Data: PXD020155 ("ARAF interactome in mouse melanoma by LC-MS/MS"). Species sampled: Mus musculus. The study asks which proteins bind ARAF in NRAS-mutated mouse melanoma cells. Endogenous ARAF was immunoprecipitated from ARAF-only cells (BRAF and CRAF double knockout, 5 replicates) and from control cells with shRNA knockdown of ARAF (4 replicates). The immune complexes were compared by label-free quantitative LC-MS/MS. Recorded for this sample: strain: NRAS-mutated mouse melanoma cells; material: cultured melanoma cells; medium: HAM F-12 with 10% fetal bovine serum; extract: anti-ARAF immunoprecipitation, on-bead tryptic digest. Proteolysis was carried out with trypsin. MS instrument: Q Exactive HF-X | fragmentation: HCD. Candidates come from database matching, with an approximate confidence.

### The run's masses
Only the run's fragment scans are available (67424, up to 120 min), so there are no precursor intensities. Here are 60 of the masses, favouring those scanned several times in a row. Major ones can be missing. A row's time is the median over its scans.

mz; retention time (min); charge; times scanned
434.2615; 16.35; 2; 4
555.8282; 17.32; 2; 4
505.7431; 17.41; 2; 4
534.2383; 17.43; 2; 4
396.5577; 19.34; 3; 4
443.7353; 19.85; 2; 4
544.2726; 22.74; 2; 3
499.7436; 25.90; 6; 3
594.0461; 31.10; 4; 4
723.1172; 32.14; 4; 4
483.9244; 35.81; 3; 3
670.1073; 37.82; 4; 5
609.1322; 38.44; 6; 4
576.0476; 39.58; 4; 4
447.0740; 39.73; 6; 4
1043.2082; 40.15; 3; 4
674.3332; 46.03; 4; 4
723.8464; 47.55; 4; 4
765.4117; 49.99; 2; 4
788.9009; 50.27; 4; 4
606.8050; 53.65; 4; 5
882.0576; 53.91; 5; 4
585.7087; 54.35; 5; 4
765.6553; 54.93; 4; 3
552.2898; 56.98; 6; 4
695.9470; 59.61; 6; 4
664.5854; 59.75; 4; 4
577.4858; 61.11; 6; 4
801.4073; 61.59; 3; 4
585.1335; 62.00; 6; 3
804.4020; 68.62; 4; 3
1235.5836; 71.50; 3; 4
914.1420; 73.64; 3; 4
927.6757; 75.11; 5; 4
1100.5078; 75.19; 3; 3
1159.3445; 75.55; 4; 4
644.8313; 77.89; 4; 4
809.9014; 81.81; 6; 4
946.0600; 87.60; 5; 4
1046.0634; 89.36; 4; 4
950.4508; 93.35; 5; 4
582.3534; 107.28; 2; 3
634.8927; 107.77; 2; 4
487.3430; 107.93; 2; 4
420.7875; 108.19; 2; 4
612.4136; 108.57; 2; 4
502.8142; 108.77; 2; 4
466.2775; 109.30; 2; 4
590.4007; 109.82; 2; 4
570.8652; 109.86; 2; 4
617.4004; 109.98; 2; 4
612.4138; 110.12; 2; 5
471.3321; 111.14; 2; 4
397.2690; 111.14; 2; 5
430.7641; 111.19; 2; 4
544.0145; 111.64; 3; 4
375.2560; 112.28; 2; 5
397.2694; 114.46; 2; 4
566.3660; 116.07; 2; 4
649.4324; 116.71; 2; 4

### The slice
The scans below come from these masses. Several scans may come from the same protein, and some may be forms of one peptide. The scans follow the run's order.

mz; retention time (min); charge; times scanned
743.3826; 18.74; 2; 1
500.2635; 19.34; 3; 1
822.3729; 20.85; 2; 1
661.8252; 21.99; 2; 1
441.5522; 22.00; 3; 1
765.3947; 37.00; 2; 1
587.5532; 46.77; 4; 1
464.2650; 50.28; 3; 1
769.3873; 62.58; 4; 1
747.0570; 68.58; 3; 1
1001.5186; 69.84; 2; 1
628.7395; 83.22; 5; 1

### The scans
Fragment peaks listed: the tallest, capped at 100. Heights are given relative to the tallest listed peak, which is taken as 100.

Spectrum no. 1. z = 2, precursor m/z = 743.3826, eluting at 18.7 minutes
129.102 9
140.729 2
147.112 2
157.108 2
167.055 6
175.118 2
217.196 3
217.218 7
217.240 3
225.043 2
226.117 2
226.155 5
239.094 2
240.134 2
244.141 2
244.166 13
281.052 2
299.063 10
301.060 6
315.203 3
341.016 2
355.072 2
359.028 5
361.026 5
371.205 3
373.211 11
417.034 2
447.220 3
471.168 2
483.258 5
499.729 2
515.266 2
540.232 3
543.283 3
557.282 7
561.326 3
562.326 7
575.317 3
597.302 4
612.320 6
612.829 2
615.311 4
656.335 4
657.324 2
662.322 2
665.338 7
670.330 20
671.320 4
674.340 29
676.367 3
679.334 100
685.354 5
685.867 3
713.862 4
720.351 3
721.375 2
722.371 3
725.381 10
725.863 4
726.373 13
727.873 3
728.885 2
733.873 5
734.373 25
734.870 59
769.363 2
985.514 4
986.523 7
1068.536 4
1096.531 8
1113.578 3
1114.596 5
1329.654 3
Assignment: RSESGHRGFVPEK (0.95)
Source protein: Thyroid hormone receptor-associated protein 3 (Thrap3, Q569Z6)
Peak labels: 129.102 y1-H2O | 147.112 y1 | 244.141 b2 | 373.211 y3 | 557.282 b10^2+ | 665.338 y12^2+ | 670.330 b12^2+ | 676.367 y6 | 734.373 precursor-H2O^2+ | 734.870 precursor-NH3^2+ | 1096.531 b10-NH3 | 1113.578 y10 | 1329.654 y12

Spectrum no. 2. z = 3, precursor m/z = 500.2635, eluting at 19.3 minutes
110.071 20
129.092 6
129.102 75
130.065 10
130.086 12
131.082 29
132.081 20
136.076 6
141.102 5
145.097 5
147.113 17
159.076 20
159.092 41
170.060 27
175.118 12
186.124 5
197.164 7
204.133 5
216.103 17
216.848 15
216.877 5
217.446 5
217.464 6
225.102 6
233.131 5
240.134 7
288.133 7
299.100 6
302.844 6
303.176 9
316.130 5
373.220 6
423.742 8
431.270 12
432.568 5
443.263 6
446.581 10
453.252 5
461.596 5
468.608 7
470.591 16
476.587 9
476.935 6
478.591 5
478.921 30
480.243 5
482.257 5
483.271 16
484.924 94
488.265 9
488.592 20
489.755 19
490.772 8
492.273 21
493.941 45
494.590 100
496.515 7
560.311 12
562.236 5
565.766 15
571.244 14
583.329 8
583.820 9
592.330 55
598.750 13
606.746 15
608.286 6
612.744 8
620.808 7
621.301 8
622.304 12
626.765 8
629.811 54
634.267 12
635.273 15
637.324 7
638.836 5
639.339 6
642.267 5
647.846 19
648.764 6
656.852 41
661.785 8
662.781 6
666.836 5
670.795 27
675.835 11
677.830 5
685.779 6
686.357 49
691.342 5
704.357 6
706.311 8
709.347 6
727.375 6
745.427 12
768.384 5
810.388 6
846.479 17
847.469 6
Assignment: WESLHTGKEKQR (0.99)
Source protein: Thyroid hormone receptor-associated protein 3 (Thrap3, Q569Z6)
Peak labels: 110.071 imm(H) | 159.092 imm(W) | 175.118 y1 | 288.133 a2 | 303.176 y2 | 316.130 b2 | 373.220 y6^2+ | 423.742 y7^2+ | 431.270 y3 | 443.263 internal-GKEK | 483.271 y8-H2O^2+ | 492.273 y8^2+ | 494.590 precursor-NH3^3+ | 560.311 y4 | 583.329 y10-H2O^2+ | 583.820 y10-NH3^2+ | 592.330 y10^2+ | 647.846 y11-H2O^2+ | 656.852 y11^2+ | 745.427 y6 | 846.479 y7

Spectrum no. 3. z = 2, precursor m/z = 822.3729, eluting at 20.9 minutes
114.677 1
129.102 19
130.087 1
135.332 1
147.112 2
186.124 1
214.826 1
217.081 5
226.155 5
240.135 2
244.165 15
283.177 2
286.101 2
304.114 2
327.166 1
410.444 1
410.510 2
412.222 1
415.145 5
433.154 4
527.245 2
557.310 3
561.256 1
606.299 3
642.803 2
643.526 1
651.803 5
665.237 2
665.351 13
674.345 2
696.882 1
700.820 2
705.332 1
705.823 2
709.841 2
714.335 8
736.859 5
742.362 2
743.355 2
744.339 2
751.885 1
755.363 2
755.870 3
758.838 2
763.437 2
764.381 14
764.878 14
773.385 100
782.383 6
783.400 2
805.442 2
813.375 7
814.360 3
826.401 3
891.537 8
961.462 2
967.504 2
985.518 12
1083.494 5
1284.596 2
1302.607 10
Assignment: TDSEKPFRGSQS[+79.9663]PK (0.85); TDSEKPFRGS[+79.9663]QSPK (0.15)
Source protein: Thyroid hormone receptor-associated protein 3 (Thrap3, Q569Z6)
Peak labels (best match): 129.102 y1-H2O | 130.087 y1-NH3 | 147.112 y1 | 217.081 b2 | 226.155 y2-H2O | 244.165 y2 | 286.101 b3-H2O | 304.114 b3 | 415.145 b4-H2O | 433.154 b4 | 557.310 y10-H3PO4^2+ | 606.299 y10^2+ | 651.803 b12-H3PO4^2+ | 665.351 y12-H3PO4^2+ | 705.332 y12-H2O^2+ | 705.823 y12-NH3^2+ | 714.335 y12^2+ | 773.385 precursor-H3PO4^2+ | 813.375 precursor-H2O^2+ | 961.462 b8 | 985.518 y9-H3PO4 | 1083.494 y9 | 1302.607 b12-H3PO4

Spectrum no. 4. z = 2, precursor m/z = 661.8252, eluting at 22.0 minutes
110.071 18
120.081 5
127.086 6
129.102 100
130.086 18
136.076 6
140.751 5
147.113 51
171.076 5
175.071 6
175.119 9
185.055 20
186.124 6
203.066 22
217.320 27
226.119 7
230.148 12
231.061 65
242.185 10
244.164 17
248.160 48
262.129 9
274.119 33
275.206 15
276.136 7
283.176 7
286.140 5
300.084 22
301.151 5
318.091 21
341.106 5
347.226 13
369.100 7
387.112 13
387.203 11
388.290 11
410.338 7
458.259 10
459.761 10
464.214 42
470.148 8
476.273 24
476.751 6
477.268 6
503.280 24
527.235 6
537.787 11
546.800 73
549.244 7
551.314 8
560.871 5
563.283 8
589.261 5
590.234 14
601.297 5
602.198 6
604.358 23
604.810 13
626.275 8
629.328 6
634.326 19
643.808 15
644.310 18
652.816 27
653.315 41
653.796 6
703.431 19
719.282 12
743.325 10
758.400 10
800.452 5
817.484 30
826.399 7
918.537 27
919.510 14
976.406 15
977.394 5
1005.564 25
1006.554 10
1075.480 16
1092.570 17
Assignment: DDSSTNVKEVTK (0.99)
Source protein: C130026I21Rik protein (Sp140l2, Q922J2)
Peak labels: 129.102 y1-H2O | 130.086 y1-NH3 | 147.113 y1 | 175.071 internal-SS | 203.066 a2 | 230.148 y2-H2O | 231.061 b2 | 248.160 y2 | 300.084 b3-H2O | 318.091 b3 | 347.226 y3 | 387.112 b4-H2O | 458.259 y4-H2O | 459.761 y8^2+ | 476.273 y4 | 503.280 y9^2+ | 537.787 y10-H2O^2+ | 546.800 y10^2+ | 602.198 b6-H2O | 604.358 y5 | 652.816 precursor-H2O^2+ | 653.315 precursor-NH3^2+ | 703.431 y6 | 719.282 b7 | 800.452 y7-NH3 | 817.484 y7 | 918.537 y8 | 976.406 b9 | 1005.564 y9 | 1075.480 b10 | 1092.570 y10

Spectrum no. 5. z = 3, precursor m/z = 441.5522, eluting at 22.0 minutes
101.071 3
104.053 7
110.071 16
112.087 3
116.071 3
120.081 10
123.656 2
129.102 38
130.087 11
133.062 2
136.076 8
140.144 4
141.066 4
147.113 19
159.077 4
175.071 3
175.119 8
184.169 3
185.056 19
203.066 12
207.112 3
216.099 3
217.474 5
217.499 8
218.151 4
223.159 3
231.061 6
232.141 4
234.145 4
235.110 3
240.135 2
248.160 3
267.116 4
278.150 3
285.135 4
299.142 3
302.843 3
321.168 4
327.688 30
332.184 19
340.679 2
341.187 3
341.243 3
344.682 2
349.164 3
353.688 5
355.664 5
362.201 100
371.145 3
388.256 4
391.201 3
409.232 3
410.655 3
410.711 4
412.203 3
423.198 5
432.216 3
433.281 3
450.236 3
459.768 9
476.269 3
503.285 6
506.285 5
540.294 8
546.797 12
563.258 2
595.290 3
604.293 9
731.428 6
The same neutral mass as scan 4, in a different charge state and at about the same time. Recurring here: scan 4's b2, y1, y2, y4, y8^2+, y9^2+ and y10^2+.
Assignment: DDSSTNVKEVTK (0.99)
Source protein: C130026I21Rik protein (Sp140l2, Q922J2)
Peak labels: 116.071 y2-NH3^2+ | 129.102 y1-H2O | 130.087 y1-NH3 | 147.113 y1 | 203.066 a2 | 231.061 b2 | 248.160 y2 | 459.768 y8^2+ | 476.269 y4 | 503.285 y9^2+ | 546.797 y10^2+

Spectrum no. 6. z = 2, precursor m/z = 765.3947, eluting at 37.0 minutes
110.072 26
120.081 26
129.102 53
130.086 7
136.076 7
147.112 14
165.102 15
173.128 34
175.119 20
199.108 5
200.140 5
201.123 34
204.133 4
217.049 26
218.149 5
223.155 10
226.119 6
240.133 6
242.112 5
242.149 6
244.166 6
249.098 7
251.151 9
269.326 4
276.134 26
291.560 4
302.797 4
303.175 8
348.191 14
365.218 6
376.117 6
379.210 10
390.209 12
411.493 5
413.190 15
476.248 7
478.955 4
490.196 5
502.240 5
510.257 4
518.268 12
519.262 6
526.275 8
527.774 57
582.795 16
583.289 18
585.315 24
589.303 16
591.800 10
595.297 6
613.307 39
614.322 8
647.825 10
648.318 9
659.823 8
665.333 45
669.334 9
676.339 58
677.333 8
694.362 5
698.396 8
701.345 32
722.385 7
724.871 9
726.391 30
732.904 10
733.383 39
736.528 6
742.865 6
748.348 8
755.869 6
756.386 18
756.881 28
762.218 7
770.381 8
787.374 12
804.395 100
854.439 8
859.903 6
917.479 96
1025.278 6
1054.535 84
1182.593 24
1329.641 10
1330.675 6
Assignment: SIFQHIQSAQSQR (0.99)
Source protein: Thyroid hormone receptor-associated protein 3 (Thrap3, Q569Z6)
Peak labels: 110.072 imm(H) | 120.081 imm(F) | 173.128 a2 | 175.119 y1 | 201.123 b2 | 223.155 internal-HI-CO | 242.149 internal-IQ | 251.151 internal-HI | 276.134 internal-FQ | 303.175 y2 | 348.191 b3 | 379.210 internal-QHI | 390.209 y3 | 413.190 internal-FQH | 476.248 b4 | 518.268 y4 | 519.262 y9-NH3^2+ | 526.275 internal-IFQH | 527.774 y9^2+ | 582.795 y10-H2O^2+ | 583.289 y10-NH3^2+ | 585.315 a5 | 589.303 y5 | 591.800 y10^2+ | 595.297 b5-H2O | 613.307 b5 | 665.333 y11^2+ | 669.334 b12-H2O^2+ | 676.339 y6 | 698.396 a6 | 726.391 b6 | 756.386 precursor-H2O^2+ | 756.881 precursor-NH3^2+ | 787.374 y7-NH3 | 804.395 y7 | 854.439 b7 | 917.479 y8 | 1054.535 y9 | 1182.593 y10

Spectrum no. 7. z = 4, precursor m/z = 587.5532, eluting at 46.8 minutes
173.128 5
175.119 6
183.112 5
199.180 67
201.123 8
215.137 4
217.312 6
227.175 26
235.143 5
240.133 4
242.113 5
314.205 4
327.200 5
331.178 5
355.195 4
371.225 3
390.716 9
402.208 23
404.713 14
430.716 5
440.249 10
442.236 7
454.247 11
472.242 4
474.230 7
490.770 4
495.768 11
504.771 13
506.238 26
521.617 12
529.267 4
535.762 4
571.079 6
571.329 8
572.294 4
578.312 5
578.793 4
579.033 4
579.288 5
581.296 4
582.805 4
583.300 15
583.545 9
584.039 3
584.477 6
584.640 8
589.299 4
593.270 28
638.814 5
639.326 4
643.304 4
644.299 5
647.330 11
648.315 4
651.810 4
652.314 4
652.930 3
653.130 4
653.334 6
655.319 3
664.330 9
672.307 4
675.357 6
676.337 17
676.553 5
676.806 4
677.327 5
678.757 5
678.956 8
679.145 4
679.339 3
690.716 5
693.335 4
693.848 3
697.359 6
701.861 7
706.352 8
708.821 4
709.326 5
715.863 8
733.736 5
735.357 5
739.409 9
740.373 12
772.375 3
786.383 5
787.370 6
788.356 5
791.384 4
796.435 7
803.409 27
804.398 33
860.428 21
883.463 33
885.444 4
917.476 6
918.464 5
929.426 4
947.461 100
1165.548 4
Against scan 6, this peptide measures about 817.41 Da heavier. Shared peaks include that scan's y1, y5, y6, y7 and y8.
Assignment: KEQEFRSIFQHIQSAQSQR (0.99)
Source protein: Thyroid hormone receptor-associated protein 3 (Thrap3, Q569Z6)
Peak labels: 175.119 y1 | 240.133 b2-H2O | 582.805 y10-H2O^2+ | 583.300 b9^2+ | 589.299 y5 | 638.814 b10-NH3^2+ | 644.299 b5-H2O | 647.330 b10^2+ | 653.334 b16^3+ | 676.337 y6 | 697.359 y17^3+ | 715.863 b11^2+ | 740.373 y18^3+ | 786.383 y7-H2O | 787.370 y7-NH3 | 804.398 y7 | 917.476 y8 | 1165.548 y10-NH3
Another precursor seems to contribute: LISGPLSPM[+15.9949]SR, charge 2, m/z 587.32; its peaks: 227.175 b2 | 314.205 b3 | 506.238 y4 | 593.270 y5 | 706.352 y6 | 803.409 y7 | 860.428 y8 | 947.461 y9

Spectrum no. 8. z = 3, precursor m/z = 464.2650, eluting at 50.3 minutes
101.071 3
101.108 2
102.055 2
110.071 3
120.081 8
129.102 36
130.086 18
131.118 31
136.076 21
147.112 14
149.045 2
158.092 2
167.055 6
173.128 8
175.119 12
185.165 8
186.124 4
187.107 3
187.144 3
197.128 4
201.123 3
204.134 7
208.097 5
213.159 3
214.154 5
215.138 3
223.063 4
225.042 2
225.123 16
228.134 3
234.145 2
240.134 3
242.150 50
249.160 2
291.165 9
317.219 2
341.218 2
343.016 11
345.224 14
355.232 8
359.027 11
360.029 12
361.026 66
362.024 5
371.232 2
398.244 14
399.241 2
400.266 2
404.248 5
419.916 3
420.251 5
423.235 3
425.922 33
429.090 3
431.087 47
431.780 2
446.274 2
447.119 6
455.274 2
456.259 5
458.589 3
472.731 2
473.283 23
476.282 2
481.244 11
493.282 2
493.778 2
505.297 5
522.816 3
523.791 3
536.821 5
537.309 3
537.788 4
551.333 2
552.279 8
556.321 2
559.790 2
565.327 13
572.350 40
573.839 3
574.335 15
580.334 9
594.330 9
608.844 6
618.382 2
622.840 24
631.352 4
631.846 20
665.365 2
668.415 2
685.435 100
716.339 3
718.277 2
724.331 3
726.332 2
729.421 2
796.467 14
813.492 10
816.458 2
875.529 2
Assignment: DQREYLRLLGK (0.90)
Source protein: E3 ubiquitin-protein ligase TRIM21 (Trim21, Q62191)
Peak labels: 101.071 imm(Q) | 101.108 imm(K) | 102.055 imm(E) | 129.102 y1-H2O | 130.086 y1-NH3 | 136.076 imm(Y) | 147.112 y1 | 186.124 y2-H2O | 187.107 y2-NH3 | 204.134 y2 | 317.219 y3 | 425.922 y10^3+ | 431.780 y7^2+ | 458.589 precursor-NH3^3+ | 472.731 b7-NH3^2+ | 481.244 b7^2+ | 537.788 b8^2+ | 594.330 b9^2+ | 622.840 b10^2+
Another precursor seems to contribute: LQLVQGIR, charge 2, m/z 463.79; its peaks: 175.119 y1 | 242.150 b2 | 345.224 y3 | 355.232 b3 | 473.283 y4 | 572.350 y5 | 685.435 y6 | 813.492 y7

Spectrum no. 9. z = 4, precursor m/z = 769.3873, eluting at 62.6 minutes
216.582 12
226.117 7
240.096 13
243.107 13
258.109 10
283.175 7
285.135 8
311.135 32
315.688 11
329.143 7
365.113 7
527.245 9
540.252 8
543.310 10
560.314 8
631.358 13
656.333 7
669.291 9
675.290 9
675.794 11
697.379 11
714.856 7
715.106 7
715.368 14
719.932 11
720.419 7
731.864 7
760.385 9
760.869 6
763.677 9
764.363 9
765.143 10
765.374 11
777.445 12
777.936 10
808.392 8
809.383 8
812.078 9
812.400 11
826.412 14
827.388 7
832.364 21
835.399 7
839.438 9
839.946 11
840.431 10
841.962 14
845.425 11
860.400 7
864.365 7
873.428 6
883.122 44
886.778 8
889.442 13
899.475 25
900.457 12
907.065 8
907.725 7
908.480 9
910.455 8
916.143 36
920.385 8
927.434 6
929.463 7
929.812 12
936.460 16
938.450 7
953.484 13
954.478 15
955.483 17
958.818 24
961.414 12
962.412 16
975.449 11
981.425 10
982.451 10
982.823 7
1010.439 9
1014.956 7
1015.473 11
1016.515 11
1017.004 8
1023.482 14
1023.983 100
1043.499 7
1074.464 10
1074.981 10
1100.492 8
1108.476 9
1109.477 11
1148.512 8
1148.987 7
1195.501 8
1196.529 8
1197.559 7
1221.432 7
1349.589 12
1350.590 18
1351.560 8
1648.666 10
Assignment: EAQVNVRMDSFDEDLARPSGLLAQERK (0.90)
Source protein: Thyroid hormone receptor-associated protein 3 (Thrap3, Q569Z6)
Peak labels: 311.135 b3-H2O | 329.143 b3 | 560.314 y4 | 631.358 y5 | 719.932 y13^2+ | 765.143 precursor-NH3^4+ | 777.445 y14^2+ | 812.078 y21^3+ | 841.962 y15^2+ | 883.122 y23^3+ | 899.475 y16^2+ | 910.455 b8-H2O | 916.143 y24^3+ | 958.818 y25^3+ | 1016.515 y18^2+ | 1043.499 b9 | 1100.492 b20-H2O^2+
Another precursor seems to contribute: EQPPRFAQPGSFEYEYAMR, charge 3, m/z 768.36; its peaks: 258.109 b2 | 832.364 y6 | 954.478 b8 | 961.414 y7 | 1108.476 y8 | 1349.589 y11

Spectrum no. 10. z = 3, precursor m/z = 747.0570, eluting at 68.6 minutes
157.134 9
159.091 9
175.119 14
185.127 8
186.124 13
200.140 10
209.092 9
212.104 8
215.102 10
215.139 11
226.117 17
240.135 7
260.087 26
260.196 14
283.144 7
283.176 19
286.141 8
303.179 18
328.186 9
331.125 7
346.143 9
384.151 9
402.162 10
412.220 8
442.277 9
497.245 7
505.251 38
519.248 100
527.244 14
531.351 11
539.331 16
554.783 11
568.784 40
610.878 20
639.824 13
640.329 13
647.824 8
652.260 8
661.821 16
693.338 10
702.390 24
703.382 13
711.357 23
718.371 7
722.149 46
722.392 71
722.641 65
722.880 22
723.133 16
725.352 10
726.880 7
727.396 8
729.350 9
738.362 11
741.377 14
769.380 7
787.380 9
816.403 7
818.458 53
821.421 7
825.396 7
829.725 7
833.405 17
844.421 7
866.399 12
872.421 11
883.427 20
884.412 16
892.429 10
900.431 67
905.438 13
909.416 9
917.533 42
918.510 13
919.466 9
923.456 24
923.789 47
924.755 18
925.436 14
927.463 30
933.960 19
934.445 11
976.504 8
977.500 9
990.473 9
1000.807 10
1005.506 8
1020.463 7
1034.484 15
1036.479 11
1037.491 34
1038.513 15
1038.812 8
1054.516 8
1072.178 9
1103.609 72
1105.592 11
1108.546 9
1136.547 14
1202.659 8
Assignment: [+42.0106]-ATASARWNHVWVGTETGILK (0.99)
Source protein: WD repeat-containing protein 74 (Wdr74, Q8VCG3)
Peak labels: 159.091 imm(W) | 215.102 b2 | 260.196 y2 | 286.141 b3 | 519.248 b9^2+ | 531.351 y5 | 568.784 b10^2+ | 661.821 b11^2+ | 711.357 b12^2+ | 727.396 y13^2+ | 741.377 precursor-NH3^3+ | 818.458 y8 | 900.431 b8 | 905.438 b16^2+ | 917.533 y9 | 925.436 b17-NH3^2+ | 933.960 b17^2+ | 990.473 b18^2+ | 1020.463 b9-NH3 | 1037.491 b9 | 1038.513 b19-NH3^2+ | 1103.609 y10 | 1136.547 b10 | 1202.659 y11

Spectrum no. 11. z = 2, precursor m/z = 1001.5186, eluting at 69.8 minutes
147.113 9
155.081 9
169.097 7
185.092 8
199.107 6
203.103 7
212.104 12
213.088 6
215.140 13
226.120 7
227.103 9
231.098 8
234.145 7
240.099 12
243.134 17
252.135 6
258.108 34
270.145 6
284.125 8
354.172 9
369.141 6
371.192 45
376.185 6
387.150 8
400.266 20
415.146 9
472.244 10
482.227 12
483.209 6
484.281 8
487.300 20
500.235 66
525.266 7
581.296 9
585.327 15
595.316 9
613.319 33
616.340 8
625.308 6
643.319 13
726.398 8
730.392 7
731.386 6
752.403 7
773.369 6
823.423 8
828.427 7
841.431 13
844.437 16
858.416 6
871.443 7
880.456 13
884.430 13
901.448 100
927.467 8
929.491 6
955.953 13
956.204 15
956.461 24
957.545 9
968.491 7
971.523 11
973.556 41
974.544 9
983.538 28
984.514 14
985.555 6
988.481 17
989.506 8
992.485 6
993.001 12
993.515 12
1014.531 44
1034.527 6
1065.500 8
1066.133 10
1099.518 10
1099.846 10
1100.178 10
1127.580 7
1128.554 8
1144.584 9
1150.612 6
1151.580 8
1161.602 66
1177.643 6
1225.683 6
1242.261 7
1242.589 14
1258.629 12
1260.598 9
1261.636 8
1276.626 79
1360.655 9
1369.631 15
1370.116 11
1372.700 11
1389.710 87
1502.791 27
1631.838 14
Assignment: LEQEILDFIGNNESPRK (0.99)
Source protein: R3H domain containing 1 (R3hdm1, E9Q9Q2)
Peak labels: 147.113 y1 | 185.092 internal-SP | 215.140 a2 | 240.099 internal-EQ-H2O | 243.134 b2 | 258.108 internal-EQ | 369.141 internal-EQE-H2O | 371.192 b3 | 376.185 internal-LDF | 387.150 internal-EQE | 400.266 y3 | 482.227 b4-H2O | 483.209 b4-NH3 | 487.300 y4 | 500.235 b4 | 585.327 a5 | 613.319 b5 | 616.340 y5 | 726.398 b6 | 823.423 b7-H2O | 841.431 b7 | 871.443 y15-H2O^2+ | 880.456 y15^2+ | 884.430 y8-NH3 | 901.448 y8 | 993.001 precursor-NH3^2+ | 1014.531 y9 | 1144.584 y10-NH3 | 1161.602 y10 | 1276.626 y11 | 1389.710 y12 | 1502.791 y13 | 1631.838 y14

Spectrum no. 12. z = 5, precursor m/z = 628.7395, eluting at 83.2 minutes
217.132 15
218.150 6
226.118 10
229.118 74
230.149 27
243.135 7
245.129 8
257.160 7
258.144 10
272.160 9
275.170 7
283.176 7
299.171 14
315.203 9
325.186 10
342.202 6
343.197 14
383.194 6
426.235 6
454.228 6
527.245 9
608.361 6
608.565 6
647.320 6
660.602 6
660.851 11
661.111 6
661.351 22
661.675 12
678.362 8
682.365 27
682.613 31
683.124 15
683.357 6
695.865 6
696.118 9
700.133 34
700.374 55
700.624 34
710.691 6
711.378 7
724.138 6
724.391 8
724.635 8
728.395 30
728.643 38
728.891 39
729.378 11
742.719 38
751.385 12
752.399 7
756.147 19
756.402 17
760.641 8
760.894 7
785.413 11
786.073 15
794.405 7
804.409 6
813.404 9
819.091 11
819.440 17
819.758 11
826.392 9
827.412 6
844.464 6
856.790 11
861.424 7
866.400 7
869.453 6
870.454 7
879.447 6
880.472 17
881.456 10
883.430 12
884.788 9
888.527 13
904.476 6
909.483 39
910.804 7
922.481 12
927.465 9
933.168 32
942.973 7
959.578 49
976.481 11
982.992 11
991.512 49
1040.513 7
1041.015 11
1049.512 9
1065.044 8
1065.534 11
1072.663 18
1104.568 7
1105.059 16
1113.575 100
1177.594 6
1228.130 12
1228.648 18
Assignment: VEIASAITKPFPFLMSLRDRDFISEQK via the M+1 peak (0.99)
Source protein: C130026I21Rik protein (Sp140l2, Q922J2)
Peak labels: 229.118 b2 | 257.160 y2-H2O | 258.144 y2-NH3 | 272.160 internal-IAS | 275.170 y2 | 342.202 b3 | 343.197 internal-IASA | 647.320 y10^2+ | 661.351 y16^3+ | 742.719 y18^3+ | 751.385 y6 | 785.413 y19^3+ | 804.409 y13-NH3^2+ | 819.091 y20^3+ | 856.790 y21^3+ | 869.453 y14^2+ | 880.472 y22^3+ | 909.483 y23^3+ | 933.168 y24^3+ | 942.973 y15^2+ | 982.992 y16-NH3^2+ | 991.512 y16^2+ | 1065.044 y17^2+ | 1104.568 y18-H2O^2+ | 1105.059 y18-NH3^2+ | 1113.575 y18^2+ | 1228.130 y20^2+

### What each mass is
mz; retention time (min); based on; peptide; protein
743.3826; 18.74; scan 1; RSESGHRGFVPEK; Thrap3
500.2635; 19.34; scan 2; WESLHTGKEKQR; Thrap3
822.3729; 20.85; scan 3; TDSEKPFRGSQS[+79.9663]PK (site uncertain); Thrap3
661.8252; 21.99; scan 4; DDSSTNVKEVTK; Sp140l2
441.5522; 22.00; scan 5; DDSSTNVKEVTK; Sp140l2
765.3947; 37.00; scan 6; SIFQHIQSAQSQR; Thrap3
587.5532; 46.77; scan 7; KEQEFRSIFQHIQSAQSQR; Thrap3
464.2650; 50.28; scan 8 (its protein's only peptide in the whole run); DQREYLRLLGK; Trim21 (rests on one peptide)
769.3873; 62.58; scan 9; EAQVNVRMDSFDEDLARPSGLLAQERK; Thrap3
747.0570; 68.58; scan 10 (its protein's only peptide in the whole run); [+42.0106]-ATASARWNHVWVGTETGILK; Wdr74 (rests on one peptide)
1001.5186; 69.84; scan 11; LEQEILDFIGNNESPRK; R3hdm1
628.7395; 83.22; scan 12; VEIASAITKPFPFLMSLRDRDFISEQK via the M+1 peak; Sp140l2

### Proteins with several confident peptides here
- Scans 1, 2, 3, 6, 7 and 9: 6 peptides of Thyroid hormone receptor-associated protein 3 (Thrap3, Q569Z6). These scans cover residues 394-407, 469-480, 504-516, 563-589 and 600-618 of its 951 residues.
- Scans 4, 5 and 12: 2 peptides of C130026I21Rik protein (Sp140l2, Q922J2). These scans cover residues 37-63 and 249-260 of its 397 residues.